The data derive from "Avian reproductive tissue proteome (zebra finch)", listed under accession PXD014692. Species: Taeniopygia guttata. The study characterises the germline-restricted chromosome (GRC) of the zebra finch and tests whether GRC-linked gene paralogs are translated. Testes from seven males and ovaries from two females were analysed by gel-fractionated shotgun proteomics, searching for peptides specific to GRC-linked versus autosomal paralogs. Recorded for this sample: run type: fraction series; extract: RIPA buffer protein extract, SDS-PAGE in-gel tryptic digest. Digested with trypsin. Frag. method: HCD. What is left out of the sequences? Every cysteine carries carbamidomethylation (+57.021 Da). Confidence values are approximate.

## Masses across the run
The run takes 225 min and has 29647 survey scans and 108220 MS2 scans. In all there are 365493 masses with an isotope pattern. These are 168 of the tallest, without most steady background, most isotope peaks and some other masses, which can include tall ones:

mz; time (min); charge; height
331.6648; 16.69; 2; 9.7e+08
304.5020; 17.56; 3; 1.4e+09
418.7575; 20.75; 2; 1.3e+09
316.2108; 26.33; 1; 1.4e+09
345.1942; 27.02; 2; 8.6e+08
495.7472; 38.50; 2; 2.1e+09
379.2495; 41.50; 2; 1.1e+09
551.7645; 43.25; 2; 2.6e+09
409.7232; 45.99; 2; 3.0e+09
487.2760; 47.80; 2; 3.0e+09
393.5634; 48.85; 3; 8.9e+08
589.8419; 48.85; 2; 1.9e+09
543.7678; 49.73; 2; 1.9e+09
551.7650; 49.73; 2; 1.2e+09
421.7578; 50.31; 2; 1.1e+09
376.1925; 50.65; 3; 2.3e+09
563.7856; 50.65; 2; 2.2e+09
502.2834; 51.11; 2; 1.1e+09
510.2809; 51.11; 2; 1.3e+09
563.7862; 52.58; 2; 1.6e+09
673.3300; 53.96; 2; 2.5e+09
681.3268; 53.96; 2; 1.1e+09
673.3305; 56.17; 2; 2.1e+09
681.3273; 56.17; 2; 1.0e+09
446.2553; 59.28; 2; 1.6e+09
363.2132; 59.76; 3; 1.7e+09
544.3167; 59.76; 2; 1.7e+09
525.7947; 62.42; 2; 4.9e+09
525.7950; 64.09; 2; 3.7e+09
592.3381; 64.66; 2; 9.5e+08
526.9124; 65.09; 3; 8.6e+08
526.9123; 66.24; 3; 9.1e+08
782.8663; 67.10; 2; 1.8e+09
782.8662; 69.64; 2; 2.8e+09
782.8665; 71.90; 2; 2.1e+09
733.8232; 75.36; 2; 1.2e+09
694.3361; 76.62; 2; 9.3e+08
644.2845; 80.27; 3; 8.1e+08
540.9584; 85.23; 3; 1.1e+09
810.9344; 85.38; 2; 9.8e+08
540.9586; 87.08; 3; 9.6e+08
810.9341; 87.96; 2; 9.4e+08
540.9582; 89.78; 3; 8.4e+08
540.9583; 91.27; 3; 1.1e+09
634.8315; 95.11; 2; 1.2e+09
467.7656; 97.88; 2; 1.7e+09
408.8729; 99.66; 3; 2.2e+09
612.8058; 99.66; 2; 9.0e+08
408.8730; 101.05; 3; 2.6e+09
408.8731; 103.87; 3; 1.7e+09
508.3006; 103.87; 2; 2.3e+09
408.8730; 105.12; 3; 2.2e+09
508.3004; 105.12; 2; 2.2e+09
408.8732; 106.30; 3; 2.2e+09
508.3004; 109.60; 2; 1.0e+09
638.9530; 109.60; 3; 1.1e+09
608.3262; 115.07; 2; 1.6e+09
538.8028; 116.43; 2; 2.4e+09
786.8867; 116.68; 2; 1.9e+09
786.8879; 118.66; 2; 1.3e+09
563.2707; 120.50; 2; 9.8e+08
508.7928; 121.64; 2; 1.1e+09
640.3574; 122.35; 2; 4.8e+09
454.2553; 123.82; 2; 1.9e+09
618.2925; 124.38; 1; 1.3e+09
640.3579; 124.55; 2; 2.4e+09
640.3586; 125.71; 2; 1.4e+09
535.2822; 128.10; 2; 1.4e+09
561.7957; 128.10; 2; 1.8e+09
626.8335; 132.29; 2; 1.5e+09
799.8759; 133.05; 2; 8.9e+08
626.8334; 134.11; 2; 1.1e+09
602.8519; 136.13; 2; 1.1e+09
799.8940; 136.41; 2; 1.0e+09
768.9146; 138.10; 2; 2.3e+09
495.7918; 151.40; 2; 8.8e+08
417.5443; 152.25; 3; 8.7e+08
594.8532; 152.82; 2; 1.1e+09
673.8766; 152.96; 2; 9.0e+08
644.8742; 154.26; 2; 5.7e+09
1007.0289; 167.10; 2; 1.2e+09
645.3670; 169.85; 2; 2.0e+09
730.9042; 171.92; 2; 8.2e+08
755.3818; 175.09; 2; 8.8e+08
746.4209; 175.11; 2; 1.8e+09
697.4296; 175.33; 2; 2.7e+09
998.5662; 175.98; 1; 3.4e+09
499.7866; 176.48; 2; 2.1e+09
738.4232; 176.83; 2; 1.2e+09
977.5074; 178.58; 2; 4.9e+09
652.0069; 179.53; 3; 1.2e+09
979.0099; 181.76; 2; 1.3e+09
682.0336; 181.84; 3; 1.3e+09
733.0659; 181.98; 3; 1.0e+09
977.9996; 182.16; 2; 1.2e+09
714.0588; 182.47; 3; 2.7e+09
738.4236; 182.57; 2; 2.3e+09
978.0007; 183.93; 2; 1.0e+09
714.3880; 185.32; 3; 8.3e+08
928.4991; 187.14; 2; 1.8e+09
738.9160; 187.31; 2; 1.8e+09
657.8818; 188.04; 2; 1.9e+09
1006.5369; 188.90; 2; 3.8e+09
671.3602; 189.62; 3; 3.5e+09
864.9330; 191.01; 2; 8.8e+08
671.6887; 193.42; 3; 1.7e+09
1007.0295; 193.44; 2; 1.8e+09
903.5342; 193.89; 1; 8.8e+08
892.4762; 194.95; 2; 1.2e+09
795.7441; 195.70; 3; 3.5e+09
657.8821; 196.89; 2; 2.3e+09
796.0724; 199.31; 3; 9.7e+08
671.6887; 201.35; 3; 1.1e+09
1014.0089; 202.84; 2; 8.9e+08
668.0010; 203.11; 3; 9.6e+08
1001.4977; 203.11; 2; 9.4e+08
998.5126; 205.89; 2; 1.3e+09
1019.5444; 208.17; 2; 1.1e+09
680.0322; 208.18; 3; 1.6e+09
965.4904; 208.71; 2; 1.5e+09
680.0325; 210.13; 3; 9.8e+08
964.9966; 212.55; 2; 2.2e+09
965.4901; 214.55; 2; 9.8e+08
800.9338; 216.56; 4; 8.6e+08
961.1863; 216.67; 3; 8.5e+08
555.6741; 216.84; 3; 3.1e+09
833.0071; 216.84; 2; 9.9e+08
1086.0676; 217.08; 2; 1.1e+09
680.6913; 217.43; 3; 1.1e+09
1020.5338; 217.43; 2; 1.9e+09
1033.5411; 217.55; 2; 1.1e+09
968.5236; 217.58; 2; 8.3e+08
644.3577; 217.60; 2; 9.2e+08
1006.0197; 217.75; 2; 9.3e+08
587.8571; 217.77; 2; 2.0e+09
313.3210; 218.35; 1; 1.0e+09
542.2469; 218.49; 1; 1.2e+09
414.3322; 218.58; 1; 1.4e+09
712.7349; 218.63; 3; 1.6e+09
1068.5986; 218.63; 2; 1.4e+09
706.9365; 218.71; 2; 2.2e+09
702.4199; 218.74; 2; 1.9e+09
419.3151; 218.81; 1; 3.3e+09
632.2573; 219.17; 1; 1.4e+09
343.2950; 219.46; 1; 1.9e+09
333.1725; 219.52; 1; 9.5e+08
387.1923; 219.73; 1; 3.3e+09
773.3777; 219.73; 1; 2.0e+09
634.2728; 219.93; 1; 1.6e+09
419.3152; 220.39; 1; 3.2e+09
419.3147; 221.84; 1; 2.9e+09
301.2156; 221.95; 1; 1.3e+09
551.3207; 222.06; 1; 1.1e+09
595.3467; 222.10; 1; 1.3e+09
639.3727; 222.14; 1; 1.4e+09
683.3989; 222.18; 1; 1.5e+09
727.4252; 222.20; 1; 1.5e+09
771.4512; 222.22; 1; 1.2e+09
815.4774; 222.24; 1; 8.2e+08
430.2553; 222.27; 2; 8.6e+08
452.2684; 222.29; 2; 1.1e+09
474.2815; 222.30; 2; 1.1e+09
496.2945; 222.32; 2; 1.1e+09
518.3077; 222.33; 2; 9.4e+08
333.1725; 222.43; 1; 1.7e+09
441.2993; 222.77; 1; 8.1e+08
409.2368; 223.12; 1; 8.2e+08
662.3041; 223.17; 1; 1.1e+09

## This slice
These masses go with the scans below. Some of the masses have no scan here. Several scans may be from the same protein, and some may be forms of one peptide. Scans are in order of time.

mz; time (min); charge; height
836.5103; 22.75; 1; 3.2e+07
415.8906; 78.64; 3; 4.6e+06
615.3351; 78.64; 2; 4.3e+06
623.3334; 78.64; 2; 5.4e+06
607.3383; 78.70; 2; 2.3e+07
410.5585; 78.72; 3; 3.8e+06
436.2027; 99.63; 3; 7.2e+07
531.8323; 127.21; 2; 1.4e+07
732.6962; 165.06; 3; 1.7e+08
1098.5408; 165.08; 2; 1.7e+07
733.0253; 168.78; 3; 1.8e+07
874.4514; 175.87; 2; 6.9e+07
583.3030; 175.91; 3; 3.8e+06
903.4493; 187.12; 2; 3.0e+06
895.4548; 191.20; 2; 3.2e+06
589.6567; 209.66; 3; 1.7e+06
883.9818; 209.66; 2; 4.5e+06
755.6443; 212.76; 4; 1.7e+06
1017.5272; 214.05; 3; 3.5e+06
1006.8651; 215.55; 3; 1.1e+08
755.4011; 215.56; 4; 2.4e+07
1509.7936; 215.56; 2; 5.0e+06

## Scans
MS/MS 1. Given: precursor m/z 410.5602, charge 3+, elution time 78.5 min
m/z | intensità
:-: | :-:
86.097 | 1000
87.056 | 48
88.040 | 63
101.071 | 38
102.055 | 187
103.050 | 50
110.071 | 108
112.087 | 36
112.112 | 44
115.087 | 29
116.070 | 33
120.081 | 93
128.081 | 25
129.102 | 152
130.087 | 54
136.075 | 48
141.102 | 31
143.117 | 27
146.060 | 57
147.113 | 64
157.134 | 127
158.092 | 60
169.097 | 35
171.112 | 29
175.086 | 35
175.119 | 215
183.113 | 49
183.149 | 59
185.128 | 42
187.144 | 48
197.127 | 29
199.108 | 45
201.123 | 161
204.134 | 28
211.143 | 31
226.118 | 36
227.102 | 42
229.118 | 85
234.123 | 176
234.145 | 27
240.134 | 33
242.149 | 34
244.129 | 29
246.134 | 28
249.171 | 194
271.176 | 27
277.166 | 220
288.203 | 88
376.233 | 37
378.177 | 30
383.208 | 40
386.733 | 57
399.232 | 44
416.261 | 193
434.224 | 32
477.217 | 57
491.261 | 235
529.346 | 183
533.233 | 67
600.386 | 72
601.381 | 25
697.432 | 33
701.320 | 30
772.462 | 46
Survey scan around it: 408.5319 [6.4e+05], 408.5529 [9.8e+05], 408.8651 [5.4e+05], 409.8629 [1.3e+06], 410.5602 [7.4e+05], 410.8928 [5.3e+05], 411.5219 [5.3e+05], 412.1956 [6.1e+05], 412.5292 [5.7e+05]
Suggested sequence: DKW[+15.9949]SPALQIR
ID confidence: 0.70
Close rivals: n/a
Assigned peaks: 86.097 Imm-L/I; 88.040 a1; 101.071 Imm-Q; 112.087 Imm-R-NH3; 141.102 internal-PA-CO; 157.134 internal-AL-CO; 158.092 y1-NH3; 169.097 internal-PA; 175.119 y1; 185.128 internal-AL; 226.118 b2-H2O; 227.102 b2-NH3; 242.149 internal-LQ; 244.129 b2; 271.176 y2-NH3; 288.203 y2; 399.232 y3-NH3; 416.261 y3; 529.346 y4; 533.233 b4; 600.386 y5; 697.432 y6; 701.320 b6

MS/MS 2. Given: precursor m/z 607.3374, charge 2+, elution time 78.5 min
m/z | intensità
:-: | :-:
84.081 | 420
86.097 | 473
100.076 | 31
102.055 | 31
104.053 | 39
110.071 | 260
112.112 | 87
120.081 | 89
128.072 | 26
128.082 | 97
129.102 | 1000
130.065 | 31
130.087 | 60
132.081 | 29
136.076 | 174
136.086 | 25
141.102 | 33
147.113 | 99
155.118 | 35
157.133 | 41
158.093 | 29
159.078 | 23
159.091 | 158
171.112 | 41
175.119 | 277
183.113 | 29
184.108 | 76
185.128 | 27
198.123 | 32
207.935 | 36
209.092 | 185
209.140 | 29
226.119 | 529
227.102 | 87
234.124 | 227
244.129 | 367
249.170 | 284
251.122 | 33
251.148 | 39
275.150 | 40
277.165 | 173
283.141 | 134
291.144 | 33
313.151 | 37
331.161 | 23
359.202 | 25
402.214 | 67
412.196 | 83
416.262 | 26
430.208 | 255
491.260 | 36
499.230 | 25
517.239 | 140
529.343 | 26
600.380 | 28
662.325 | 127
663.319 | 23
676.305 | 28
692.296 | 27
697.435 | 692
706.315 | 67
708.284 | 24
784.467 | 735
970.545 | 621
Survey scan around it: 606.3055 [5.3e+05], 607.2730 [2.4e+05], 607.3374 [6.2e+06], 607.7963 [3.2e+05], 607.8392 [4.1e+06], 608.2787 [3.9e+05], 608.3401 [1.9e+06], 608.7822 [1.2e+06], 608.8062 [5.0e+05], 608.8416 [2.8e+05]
Suggested sequence: DKWSPALQIR
ID confidence: 0.99
Close rivals: n/a
Assigned peaks: 84.081 Imm-K-NH3; 86.097 Imm-L/I; 157.133 internal-AL-CO; 158.093 y1-NH3; 159.091 Imm-W; 175.119 y1; 185.128 internal-AL; 226.119 b2-H2O; 227.102 b2-NH3; 244.129 b2; 402.214 a3; 412.196 b3-H2O; 416.262 y3; 430.208 b3; 499.230 b4-H2O; 517.239 b4; 529.343 y4; 600.380 y5; 697.435 y6; 784.467 y7; 970.545 y8

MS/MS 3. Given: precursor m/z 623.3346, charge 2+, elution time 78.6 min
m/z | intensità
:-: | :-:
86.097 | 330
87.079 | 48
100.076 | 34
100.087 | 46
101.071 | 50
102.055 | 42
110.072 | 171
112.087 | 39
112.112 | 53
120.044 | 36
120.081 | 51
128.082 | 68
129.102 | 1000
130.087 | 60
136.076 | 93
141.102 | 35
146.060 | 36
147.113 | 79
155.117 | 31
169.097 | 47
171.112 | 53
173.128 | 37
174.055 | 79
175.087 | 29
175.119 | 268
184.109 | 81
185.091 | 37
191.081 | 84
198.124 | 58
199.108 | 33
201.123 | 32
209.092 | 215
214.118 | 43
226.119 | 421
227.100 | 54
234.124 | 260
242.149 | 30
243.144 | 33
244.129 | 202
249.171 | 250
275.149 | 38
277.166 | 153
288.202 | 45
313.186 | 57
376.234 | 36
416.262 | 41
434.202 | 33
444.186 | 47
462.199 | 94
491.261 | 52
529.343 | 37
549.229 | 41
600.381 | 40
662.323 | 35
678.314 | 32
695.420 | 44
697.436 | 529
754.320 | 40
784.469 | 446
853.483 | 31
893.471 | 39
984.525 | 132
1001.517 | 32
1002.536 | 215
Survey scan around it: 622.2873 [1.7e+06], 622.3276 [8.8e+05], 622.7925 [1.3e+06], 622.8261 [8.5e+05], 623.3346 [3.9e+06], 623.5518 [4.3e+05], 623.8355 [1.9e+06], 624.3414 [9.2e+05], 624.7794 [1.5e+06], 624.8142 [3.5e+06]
Compared with scan 2, this peptide measures about 31.99 Da heavier. Recurring here: scan 2's b2, y1, y3, y4, y5, y6 and y7. Moved by the same mass: scan 2's b3 to 462.199, b4 to 549.229, y8 to 1002.536.
Suggested sequence: DKW[+31.9898]SPALQIR
ID confidence: 0.90
Close rivals: n/a
Assigned peaks: 86.097 Imm-L/I; 101.071 Imm-Q; 112.087 Imm-R-NH3; 141.102 internal-PA-CO; 169.097 internal-PA; 175.119 y1; 185.091 internal-SP; 226.119 b2-H2O; 227.100 b2-NH3; 242.149 internal-LQ; 244.129 b2; 288.202 y2; 313.186 internal-ALQ; 416.262 y3; 434.202 a3; 444.186 b3-H2O; 462.199 b3; 529.343 y4; 549.229 b4; 600.381 y5; 697.436 y6; 784.469 y7; 984.525 y8-H2O; 1002.536 y8

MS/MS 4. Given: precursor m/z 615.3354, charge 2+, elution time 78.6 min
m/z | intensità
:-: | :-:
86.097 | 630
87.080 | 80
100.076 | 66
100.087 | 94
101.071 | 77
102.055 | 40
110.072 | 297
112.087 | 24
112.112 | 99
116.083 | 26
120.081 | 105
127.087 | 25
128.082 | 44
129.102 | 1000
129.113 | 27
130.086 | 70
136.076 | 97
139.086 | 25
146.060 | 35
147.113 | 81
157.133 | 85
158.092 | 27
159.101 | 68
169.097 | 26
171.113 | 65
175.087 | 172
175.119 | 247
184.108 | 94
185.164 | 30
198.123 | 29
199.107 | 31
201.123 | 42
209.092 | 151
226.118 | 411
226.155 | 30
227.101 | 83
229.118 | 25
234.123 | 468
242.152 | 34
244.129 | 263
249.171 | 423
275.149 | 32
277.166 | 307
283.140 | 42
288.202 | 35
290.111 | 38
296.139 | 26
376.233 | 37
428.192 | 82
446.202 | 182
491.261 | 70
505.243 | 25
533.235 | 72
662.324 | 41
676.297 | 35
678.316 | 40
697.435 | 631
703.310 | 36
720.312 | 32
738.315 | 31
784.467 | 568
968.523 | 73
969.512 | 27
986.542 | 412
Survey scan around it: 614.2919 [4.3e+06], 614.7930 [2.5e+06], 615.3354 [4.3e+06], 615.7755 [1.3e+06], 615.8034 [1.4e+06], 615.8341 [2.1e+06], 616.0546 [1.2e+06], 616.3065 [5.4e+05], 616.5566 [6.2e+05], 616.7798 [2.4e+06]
Against scan 2, this peptide measures about 16.00 Da heavier. Shared peaks include scan 2's b2, y1, y6 and y7. Moved by the same mass: that scan's b3 to 446.202, b4 to 533.235, y8 to 986.542.
Suggested sequence: DKW[+15.9949]SPALQIR
ID confidence: 0.90
Close rivals: n/a
Assigned peaks: 86.097 Imm-L/I; 101.071 Imm-Q; 112.087 Imm-R-NH3; 129.113 Imm-R; 158.092 y1-NH3; 169.097 internal-PA; 175.119 y1; 226.118 b2-H2O; 227.101 b2-NH3; 242.152 internal-LQ; 244.129 b2; 288.202 y2; 290.111 internal-W[+15.9949]S; 428.192 b3-H2O; 446.202 b3; 505.243 a4; 533.235 b4; 697.435 y6; 784.467 y7; 968.523 y8-H2O; 969.512 y8-NH3; 986.542 y8

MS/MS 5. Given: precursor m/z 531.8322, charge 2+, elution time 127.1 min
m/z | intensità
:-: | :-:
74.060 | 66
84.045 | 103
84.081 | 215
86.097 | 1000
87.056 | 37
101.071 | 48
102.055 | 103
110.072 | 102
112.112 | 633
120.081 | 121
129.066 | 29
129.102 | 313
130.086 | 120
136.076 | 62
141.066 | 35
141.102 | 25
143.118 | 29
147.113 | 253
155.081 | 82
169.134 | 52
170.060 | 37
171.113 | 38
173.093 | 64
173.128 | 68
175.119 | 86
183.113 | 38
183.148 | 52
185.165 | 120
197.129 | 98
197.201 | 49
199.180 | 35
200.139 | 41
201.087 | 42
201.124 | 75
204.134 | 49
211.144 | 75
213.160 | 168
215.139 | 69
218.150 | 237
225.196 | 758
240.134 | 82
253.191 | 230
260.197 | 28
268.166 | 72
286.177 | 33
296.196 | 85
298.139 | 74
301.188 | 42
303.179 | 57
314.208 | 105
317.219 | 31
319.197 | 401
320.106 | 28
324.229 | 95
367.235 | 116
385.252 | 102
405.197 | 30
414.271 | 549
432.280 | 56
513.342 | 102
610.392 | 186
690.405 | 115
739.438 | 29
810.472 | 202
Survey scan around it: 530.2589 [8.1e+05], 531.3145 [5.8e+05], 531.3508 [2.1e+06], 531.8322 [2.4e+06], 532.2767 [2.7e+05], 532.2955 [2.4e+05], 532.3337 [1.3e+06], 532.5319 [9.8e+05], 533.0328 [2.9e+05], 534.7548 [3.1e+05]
Suggested sequence: [+26.0157]-LLAEPVPGIK
ID confidence: 0.85
Close rivals: n/a
Assigned peaks: 84.045 Imm-E-H2O; 84.081 Imm-K-NH3; 86.097 Imm-L/I; 102.055 Imm-E; 112.112 a1; 129.102 y1-H2O; 130.086 y1-NH3; 143.118 internal-GI-CO; 147.113 y1; 155.081 internal-PG; 169.134 internal-PV-CO; 171.113 internal-GI; 173.093 internal-AE-CO; 197.129 internal-PV; 201.087 internal-AE; 225.196 a2; 253.191 b2; 260.197 y2; 268.166 internal-PGI; 298.139 internal-AEP; 317.219 y3; 324.229 b3; 367.235 internal-VPGI; 414.271 y4; 513.342 y5; 610.392 y6; 739.438 y7; 810.472 y8

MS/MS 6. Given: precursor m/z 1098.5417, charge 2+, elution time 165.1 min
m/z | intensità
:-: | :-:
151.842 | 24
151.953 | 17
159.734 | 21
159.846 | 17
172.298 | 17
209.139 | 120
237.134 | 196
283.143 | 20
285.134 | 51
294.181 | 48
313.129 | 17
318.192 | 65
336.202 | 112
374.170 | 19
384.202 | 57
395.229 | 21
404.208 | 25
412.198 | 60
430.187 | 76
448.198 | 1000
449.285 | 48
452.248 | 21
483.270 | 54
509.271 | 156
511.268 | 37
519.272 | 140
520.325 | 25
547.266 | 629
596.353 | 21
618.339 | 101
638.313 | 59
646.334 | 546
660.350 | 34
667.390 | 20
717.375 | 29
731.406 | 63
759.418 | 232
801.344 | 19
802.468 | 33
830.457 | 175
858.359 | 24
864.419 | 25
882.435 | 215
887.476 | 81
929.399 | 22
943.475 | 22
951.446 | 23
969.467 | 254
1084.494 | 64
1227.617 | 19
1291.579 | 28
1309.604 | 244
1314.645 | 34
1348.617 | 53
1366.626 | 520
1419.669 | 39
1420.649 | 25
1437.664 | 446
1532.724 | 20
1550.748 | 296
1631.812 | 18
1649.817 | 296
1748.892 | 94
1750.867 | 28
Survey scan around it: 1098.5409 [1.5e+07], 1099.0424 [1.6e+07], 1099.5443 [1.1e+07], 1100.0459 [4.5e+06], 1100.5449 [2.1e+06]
Suggested sequence: YFHVVIAGPQDSPFEGGTFK
ID confidence: 0.99
Close rivals: n/a
Assigned peaks: 209.139 internal-HV-CO; 237.134 internal-HV; 283.143 a2; 285.134 internal-FH; 294.181 y2; 336.202 internal-HVV; 374.170 internal-PFE; 384.202 internal-FHV; 395.229 y3; 430.187 b3-H2O; 448.198 b3; 449.285 internal-HVVI; 452.248 y4; 483.270 internal-FHVV; 509.271 y5; 519.272 a4; 547.266 b4; 618.339 a5; 638.313 y6; 646.334 b5; 759.418 b6; 830.457 b7; 864.419 y8-H2O; 882.435 y8; 887.476 b8; 943.475 y18²⁺; 969.467 y9; 1084.494 y10; 1227.617 b11; 1309.604 y12; 1314.645 b12; 1348.617 y13-H2O; 1366.626 y13; 1420.649 y14-NH3; 1437.664 y14; 1532.724 y15-H2O; 1550.748 y15; 1631.812 y16-H2O; 1649.817 y16; 1748.892 y17

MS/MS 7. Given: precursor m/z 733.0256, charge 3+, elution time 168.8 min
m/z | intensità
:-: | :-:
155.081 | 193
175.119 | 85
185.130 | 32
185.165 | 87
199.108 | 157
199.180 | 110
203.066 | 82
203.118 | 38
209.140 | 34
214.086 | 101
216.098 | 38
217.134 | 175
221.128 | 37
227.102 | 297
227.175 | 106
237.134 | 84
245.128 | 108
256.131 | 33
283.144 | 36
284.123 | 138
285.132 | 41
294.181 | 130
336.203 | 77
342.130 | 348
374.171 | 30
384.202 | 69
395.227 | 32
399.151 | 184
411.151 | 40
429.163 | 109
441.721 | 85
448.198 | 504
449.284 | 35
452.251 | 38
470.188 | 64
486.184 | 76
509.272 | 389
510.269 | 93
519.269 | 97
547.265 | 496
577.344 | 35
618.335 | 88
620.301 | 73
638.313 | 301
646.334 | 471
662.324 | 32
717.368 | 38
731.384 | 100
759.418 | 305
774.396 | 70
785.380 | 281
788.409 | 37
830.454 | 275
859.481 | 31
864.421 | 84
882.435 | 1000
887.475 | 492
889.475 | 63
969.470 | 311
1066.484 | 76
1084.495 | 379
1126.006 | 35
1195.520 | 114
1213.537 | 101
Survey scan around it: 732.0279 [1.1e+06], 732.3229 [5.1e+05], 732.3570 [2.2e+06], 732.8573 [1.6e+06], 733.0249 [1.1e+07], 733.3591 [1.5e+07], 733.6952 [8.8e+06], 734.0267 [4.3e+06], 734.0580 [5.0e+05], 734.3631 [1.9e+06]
Relative to scan 6, the neutral mass is about 0.99 Da heavier. The peaks in common include that scan's y2, y3, y4, y5, y6, y8, y9 and y10.
Suggested sequence: YFHVVIAGPQ[+0.9840]DSPFEGGTFK
ID confidence: 0.85
Close rivals: YFHVVIAGPQDSPFEGGTFK at M+1 0.15
A deamidated peptide is hard to tell from a heavier isotope of the unmodified one.
Assigned peaks under the best match: 155.081 internal-GP; 185.130 internal-IA; 199.108 internal-PQ[+0.9840]-CO; 203.066 internal-DS; 209.140 internal-HV-CO; 216.098 internal-GGT; 217.134 internal-PF-CO; 227.102 internal-PQ[+0.9840]; 237.134 internal-HV; 245.128 internal-PF; 283.144 a2; 284.123 internal-GPQ[+0.9840]; 285.132 internal-FH; 294.181 y2; 336.203 internal-HVV; 342.130 internal-PQ[+0.9840]D; 374.171 internal-PFE; 384.202 internal-FHV; 395.227 y3; 399.151 internal-GPQ[+0.9840]D; 429.163 internal-PQ[+0.9840]DS; 441.721 y8²⁺; 448.198 b3; 449.284 internal-HVVI; 452.251 y4; 509.272 y5; 519.269 a4; 547.265 b4; 618.335 a5; 620.301 y6-H2O; 638.313 y6; 646.334 b5; 759.418 b6; 785.380 y7; 830.454 b7; 859.481 a8; 864.421 y8-H2O; 882.435 y8; 887.475 b8; 969.470 y9; 1066.484 y10-H2O; 1084.495 y10; 1195.520 y11-H2O; 1213.537 y11

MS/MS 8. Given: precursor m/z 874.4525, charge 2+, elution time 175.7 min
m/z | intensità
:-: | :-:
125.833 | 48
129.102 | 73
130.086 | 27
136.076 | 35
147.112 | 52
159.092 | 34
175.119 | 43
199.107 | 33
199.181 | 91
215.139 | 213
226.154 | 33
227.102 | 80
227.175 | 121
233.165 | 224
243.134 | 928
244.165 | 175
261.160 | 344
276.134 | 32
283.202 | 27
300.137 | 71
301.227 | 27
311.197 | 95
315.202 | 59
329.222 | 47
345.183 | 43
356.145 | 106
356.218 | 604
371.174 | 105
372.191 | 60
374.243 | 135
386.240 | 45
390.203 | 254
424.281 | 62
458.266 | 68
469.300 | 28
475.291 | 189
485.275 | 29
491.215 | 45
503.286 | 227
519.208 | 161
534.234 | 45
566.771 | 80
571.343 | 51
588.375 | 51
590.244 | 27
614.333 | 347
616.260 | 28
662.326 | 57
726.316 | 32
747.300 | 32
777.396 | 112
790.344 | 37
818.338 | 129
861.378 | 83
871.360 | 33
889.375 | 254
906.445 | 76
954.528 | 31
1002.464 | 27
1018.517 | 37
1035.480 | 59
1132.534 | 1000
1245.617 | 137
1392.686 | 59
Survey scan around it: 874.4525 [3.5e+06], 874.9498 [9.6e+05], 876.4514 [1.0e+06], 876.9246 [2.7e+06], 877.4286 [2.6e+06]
Suggested sequence: LELFLPEEYPMAAPK
ID confidence: 0.99
Close rivals: n/a
Assigned peaks: 129.102 y1-H2O; 130.086 y1-NH3; 136.076 Imm-Y; 147.112 y1; 199.107 internal-PE-CO; 215.139 a2; 226.154 y2-H2O; 227.102 internal-PE; 233.165 internal-LF-CO; 243.134 b2; 244.165 y2; 261.160 internal-LF; 300.137 internal-PMA; 315.202 y3; 356.145 internal-PEE; 356.218 b3; 371.174 internal-PMAA; 372.191 internal-ELF-H2O; 374.243 internal-LFL; 386.240 y4; 390.203 internal-ELF; 475.291 a4; 485.275 b4-H2O; 503.286 b4; 519.208 internal-PEEY; 566.771 y10²⁺; 614.333 y6; 616.260 internal-PEEYP; 747.300 internal-PEEYPM; 777.396 y7; 906.445 y8; 1035.480 y9; 1132.534 y10; 1245.617 y11; 1392.686 y12

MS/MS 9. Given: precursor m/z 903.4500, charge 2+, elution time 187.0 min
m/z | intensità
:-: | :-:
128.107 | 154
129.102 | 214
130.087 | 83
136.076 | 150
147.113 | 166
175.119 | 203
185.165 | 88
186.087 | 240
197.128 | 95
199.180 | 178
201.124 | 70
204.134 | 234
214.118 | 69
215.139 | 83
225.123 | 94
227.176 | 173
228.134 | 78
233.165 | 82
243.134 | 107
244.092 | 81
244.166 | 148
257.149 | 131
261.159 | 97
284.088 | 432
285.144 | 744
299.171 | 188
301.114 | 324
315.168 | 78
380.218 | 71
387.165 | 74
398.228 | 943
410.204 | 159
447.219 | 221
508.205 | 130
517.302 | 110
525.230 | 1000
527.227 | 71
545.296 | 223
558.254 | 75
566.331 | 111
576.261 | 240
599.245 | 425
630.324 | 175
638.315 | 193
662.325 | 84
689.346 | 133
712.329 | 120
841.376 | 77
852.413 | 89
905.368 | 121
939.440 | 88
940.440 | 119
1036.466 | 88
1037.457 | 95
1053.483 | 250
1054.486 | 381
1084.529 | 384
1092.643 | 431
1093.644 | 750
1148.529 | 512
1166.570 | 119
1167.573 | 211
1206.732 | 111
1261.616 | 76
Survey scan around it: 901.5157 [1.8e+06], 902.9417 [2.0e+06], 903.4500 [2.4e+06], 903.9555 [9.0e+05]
Suggested sequence: [+42.0106]-LELFLPEEYPM[+15.9949]AAPK
ID confidence: 0.70
Close rivals: n/a
Assigned peaks: 128.107 a1; 129.102 y1-H2O; 130.087 y1-NH3; 136.076 Imm-Y; 147.113 y1; 244.166 y2; 257.149 a2; 285.144 b2; 380.218 b3-H2O; 398.228 b3; 517.302 a4; 545.296 b4; 566.331 y6-CH4SO; 630.324 y6; 1084.529 y10-CH4SO; 1148.529 y10; 1261.616 y11

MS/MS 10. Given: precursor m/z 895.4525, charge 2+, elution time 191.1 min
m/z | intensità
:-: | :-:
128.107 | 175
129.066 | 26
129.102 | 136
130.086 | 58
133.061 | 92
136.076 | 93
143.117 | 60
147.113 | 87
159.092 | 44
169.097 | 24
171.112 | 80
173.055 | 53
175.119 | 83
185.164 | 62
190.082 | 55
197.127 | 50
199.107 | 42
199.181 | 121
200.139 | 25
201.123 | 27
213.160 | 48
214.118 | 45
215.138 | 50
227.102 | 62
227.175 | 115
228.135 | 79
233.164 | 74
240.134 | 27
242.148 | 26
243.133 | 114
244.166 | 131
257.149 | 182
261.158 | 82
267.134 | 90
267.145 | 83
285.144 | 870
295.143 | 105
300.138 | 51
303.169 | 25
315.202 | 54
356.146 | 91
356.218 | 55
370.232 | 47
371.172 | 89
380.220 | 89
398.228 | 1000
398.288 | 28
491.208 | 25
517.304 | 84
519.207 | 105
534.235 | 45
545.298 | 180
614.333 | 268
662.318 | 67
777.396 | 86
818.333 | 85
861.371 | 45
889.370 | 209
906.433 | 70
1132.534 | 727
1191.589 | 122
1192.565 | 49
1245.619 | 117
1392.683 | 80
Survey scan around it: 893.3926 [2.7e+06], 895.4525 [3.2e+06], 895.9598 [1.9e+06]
Compared with scan 8, the neutral mass is about 42.00 Da heavier. Recurring here: that scan's y2, y3, y6, y7, y8, y10, y11 and y12. Shifted by that mass: that scan's b3 to 398.228, b4 to 545.298.
Suggested sequence: [+42.0106]-LELFLPEEYPMAAPK
ID confidence: 0.80
Close rivals: n/a
Assigned peaks: 128.107 a1; 129.102 y1-H2O; 130.086 y1-NH3; 136.076 Imm-Y; 147.113 y1; 169.097 internal-AP; 199.107 internal-PE-CO; 215.138 internal-EL-CO; 227.102 internal-PE; 233.164 internal-LF-CO; 240.134 internal-AAP; 243.133 internal-EL; 244.166 y2; 257.149 a2; 261.158 internal-LF; 267.134 b2-H2O; 285.144 b2; 300.138 internal-PMA; 315.202 y3; 356.146 internal-PEE; 370.232 a3; 371.172 internal-PMAA; 380.220 b3-H2O; 398.228 b3; 517.304 a4; 519.207 internal-PEEY; 545.298 b4; 614.333 y6; 777.396 y7; 906.433 y8; 1132.534 y10; 1245.619 y11; 1392.683 y12

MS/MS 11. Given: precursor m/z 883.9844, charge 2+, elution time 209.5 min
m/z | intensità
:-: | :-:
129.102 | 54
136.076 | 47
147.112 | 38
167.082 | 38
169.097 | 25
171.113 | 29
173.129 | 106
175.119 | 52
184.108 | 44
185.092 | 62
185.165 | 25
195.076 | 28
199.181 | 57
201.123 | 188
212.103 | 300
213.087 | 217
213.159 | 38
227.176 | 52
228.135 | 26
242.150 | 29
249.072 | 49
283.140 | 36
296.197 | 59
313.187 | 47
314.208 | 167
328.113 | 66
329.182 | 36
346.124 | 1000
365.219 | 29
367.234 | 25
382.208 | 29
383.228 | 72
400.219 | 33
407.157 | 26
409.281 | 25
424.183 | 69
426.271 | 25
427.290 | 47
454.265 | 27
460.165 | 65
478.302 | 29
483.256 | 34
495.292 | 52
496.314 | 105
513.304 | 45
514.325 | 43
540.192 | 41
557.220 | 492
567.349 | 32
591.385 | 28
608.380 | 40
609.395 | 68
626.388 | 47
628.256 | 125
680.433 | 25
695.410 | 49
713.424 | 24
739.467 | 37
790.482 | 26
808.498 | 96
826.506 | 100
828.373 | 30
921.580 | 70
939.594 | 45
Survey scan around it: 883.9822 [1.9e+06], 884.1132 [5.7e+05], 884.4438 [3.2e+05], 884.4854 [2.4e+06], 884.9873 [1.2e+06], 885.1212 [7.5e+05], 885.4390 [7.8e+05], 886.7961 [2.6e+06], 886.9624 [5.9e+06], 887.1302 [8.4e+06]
Suggested sequence: TVLLSIQALLSAPNPDD
ID confidence: 0.99
Close rivals: n/a
Assigned peaks: 169.097 internal-AP; 173.129 a2; 184.108 internal-PN-CO; 185.092 internal-PD-CO; 185.165 internal-VL-CO; 199.181 internal-LL-CO; 201.123 b2; 212.103 internal-PN; 213.087 internal-PD; 213.159 internal-VL; 227.176 internal-LL; 242.150 internal-IQ; 249.072 y2; 283.140 internal-APN; 296.197 b3-H2O; 313.187 internal-IQA; 314.208 b3; 328.113 y3-H2O; 329.182 internal-SIQ; 346.124 y3; 400.219 internal-SIQA; 409.281 b4-H2O; 424.183 internal-PNPD; 426.271 internal-IQAL; 427.290 b4; 460.165 y4; 496.314 b5-H2O; 514.325 b5; 540.192 y5-NH3; 557.220 y5; 609.395 b6-H2O; 628.256 y6; 808.498 b8-H2O; 826.506 b8; 828.373 y8; 921.580 b9-H2O; 939.594 b9

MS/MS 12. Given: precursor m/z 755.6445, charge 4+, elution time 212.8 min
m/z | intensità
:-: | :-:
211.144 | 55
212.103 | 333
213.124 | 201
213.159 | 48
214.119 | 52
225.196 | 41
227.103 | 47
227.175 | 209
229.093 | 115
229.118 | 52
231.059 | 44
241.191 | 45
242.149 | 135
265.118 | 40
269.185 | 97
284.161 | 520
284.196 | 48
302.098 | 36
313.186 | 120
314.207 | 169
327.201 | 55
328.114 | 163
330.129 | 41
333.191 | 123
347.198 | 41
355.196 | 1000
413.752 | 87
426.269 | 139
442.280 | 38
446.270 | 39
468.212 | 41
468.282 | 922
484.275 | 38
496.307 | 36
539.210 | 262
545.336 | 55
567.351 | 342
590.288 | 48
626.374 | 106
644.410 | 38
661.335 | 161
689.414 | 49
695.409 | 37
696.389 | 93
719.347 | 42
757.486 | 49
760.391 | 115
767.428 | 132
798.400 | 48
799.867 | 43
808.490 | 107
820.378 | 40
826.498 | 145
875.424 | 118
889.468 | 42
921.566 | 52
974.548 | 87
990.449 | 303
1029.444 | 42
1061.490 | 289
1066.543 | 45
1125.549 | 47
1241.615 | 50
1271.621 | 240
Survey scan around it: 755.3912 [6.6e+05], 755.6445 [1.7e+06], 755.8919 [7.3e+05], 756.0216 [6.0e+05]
Suggested sequence: TVLLSIQALLSAPNPDDPLAN[+0.9840]DVAEQWK
ID confidence: 0.90
Close rivals: n/a
Assigned peaks: 302.098 internal-AN[+0.9840]D; 313.186 internal-IQA; 314.207 b3; 328.114 internal-PDD; 330.129 internal-N[+0.9840]DV; 333.191 y2; 426.269 internal-IQAL; 496.307 b5-H2O; 539.210 internal-PNPDD; 590.288 y4; 661.335 y5; 760.391 y6; 799.867 y14²⁺; 808.490 b8-H2O; 826.498 b8; 875.424 y7; 921.566 b9-H2O; 990.449 y8; 1061.490 y9; 1271.621 y11

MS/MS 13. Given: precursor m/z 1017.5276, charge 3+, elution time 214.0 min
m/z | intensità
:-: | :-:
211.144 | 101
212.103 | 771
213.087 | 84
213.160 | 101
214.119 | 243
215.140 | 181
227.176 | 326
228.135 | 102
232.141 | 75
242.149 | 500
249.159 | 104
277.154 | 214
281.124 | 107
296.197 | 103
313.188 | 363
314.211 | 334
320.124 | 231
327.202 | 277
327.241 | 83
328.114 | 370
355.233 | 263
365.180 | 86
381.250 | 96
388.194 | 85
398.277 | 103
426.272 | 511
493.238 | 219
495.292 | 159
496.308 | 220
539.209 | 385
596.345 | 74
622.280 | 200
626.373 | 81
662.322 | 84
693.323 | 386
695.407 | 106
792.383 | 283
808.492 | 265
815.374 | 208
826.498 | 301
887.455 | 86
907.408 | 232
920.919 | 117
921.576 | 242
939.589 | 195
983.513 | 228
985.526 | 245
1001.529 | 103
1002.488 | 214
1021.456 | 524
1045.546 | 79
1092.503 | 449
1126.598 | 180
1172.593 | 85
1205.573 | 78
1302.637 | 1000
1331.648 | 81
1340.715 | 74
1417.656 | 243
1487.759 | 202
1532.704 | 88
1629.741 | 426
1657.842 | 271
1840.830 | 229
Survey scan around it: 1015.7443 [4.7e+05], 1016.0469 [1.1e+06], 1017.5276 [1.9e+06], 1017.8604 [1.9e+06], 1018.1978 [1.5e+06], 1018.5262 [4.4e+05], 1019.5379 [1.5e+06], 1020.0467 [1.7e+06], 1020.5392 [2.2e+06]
Relative to scan 12, the neutral mass is about 31.01 Da heavier. Recurring here: that scan's b3 and b8. Shifted by that mass, divided by the ion's charge: that scan's y8 to 1021.456, y9 to 1092.503, y11 to 1302.637, y14²⁺ to 815.374.
Suggested sequence: TVLLSIQALLSAPNPDDPLANDVAEQW[+31.9898]K
ID confidence: 0.90
Close rivals: n/a
Assigned peaks: 211.144 internal-PL; 212.103 internal-PN; 213.087 internal-PD; 213.160 internal-VL; 227.176 internal-LL; 242.149 internal-IQ; 296.197 b3-H2O; 313.188 internal-IQA; 314.211 b3; 328.114 internal-PDD; 365.180 y2; 426.272 internal-IQAL; 493.238 y3; 496.308 b5-H2O; 539.209 internal-PNPDD; 622.280 y4; 693.323 y5; 792.383 y6; 808.492 b8-H2O; 815.374 y14²⁺; 826.498 b8; 907.408 y7; 920.919 y16²⁺; 921.576 b9-H2O; 939.589 b9; 1021.456 y8; 1092.503 y9; 1205.573 y10; 1302.637 y11; 1417.656 y12; 1532.704 y13; 1629.741 y14; 1840.830 y16

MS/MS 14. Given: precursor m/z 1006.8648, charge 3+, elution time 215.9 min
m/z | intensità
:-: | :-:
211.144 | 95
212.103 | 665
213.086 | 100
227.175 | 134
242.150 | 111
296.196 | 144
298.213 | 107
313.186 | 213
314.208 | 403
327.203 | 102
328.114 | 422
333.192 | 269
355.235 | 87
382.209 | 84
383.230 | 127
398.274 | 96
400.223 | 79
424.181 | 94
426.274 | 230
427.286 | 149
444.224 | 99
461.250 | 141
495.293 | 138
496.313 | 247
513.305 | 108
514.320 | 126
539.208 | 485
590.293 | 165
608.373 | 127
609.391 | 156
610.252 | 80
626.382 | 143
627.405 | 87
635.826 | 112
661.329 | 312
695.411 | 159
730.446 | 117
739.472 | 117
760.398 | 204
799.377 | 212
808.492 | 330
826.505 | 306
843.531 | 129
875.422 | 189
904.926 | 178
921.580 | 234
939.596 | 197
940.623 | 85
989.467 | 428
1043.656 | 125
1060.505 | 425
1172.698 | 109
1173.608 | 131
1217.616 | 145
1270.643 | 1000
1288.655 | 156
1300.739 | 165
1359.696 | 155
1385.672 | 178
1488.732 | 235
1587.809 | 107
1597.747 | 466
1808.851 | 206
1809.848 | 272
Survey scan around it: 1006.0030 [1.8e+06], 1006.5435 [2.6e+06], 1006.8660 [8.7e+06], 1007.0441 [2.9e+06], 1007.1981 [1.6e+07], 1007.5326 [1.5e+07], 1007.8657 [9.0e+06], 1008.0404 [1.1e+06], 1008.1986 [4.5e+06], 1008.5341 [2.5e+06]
Compared with scan 12, this peptide measures about 0.98 Da lighter. The peaks in common include that scan's b3, b8, y2, y4, y5, y6 and y7. Shifted by that mass, divided by the ion's charge: that scan's y8 to 989.467, y9 to 1060.505, y11 to 1270.643, y14²⁺ to 799.377.
Suggested sequence: TVLLSIQALLSAPNPDDPLANDVAEQWK
ID confidence: 0.99
Close rivals: n/a
Assigned peaks: 211.144 internal-PL; 212.103 internal-PN; 213.086 internal-PD; 227.175 internal-LL; 242.150 internal-IQ; 296.196 b3-H2O; 298.213 internal-ALL; 313.186 internal-IQA; 314.208 b3; 328.114 internal-PDD; 333.192 y2; 424.181 internal-PNPD; 426.274 internal-IQAL; 427.286 b4; 444.224 y3-NH3; 461.250 y3; 496.313 b5-H2O; 514.320 b5; 539.208 internal-PNPDD; 590.293 y4; 609.391 b6-H2O; 627.405 b6; 635.826 y11²⁺; 661.329 y5; 760.398 y6; 799.377 y14²⁺; 808.492 b8-H2O; 826.505 b8; 875.422 y7; 904.926 y16²⁺; 921.580 b9-H2O; 939.596 b9; 989.467 y8; 1060.505 y9; 1270.643 y11; 1385.672 y12; 1597.747 y14; 1808.851 y16; 1809.848 y16 iso1

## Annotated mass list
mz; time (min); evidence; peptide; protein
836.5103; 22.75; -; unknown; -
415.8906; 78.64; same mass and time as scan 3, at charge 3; DKW[+31.9898]SPALQIR; Putative ubiquitin-conjugating enzyme E2N (B5G4T0)
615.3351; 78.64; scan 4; DKW[+15.9949]SPALQIR; Putative ubiquitin-conjugating enzyme E2N (B5G4T0)
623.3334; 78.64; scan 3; DKW[+31.9898]SPALQIR; Putative ubiquitin-conjugating enzyme E2N (B5G4T0)
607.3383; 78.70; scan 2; DKWSPALQIR; Putative ubiquitin-conjugating enzyme E2N (B5G4T0)
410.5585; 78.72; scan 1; DKW[+15.9949]SPALQIR (uncertain); Putative ubiquitin-conjugating enzyme E2N (B5G4T0), if the peptide is right
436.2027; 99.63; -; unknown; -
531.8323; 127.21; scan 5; [+26.0157]-LLAEPVPGIK; Putative ubiquitin-conjugating enzyme E2N (B5G4T0)
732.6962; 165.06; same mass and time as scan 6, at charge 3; YFHVVIAGPQDSPFEGGTFK; Putative ubiquitin-conjugating enzyme E2N (B5G4T0)
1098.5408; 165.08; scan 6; YFHVVIAGPQDSPFEGGTFK; Putative ubiquitin-conjugating enzyme E2N (B5G4T0)
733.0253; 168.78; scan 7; YFHVVIAGPQ[+0.9840]DSPFEGGTFK; Putative ubiquitin-conjugating enzyme E2N (B5G4T0)
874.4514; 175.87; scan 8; LELFLPEEYPMAAPK; Putative ubiquitin-conjugating enzyme E2N (B5G4T0)
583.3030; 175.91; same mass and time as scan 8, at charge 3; LELFLPEEYPMAAPK; Putative ubiquitin-conjugating enzyme E2N (B5G4T0)
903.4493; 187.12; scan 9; [+42.0106]-LELFLPEEYPM[+15.9949]AAPK (uncertain); Putative ubiquitin-conjugating enzyme E2N (B5G4T0), if the peptide is right
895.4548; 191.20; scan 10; [+42.0106]-LELFLPEEYPMAAPK (uncertain); Putative ubiquitin-conjugating enzyme E2N (B5G4T0), if the peptide is right
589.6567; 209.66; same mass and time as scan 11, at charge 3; TVLLSIQALLSAPNPDD; Putative ubiquitin-conjugating enzyme E2N (B5G4T0)
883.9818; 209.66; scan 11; TVLLSIQALLSAPNPDD; Putative ubiquitin-conjugating enzyme E2N (B5G4T0)
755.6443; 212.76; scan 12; TVLLSIQALLSAPNPDDPLAN[+0.9840]DVAEQWK; Putative ubiquitin-conjugating enzyme E2N (B5G4T0)
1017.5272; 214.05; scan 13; TVLLSIQALLSAPNPDDPLANDVAEQW[+31.9898]K; Putative ubiquitin-conjugating enzyme E2N (B5G4T0)
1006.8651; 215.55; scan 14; TVLLSIQALLSAPNPDDPLANDVAEQWK; Putative ubiquitin-conjugating enzyme E2N (B5G4T0)
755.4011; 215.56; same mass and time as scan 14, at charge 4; TVLLSIQALLSAPNPDDPLANDVAEQWK; Putative ubiquitin-conjugating enzyme E2N (B5G4T0)
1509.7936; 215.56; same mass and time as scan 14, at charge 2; TVLLSIQALLSAPNPDDPLANDVAEQWK; Putative ubiquitin-conjugating enzyme E2N (B5G4T0)

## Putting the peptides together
- Scans 2, 3, 4, 5, 6, 7, 8, 11, 12, 13 and 14: 6 peptides of Putative ubiquitin-conjugating enzyme E2N (B5G4T0). These scans cover residues 15-24, 34-68 and 93-130 of its 152 residues. Scans 1, 9 and 10 may belong here too.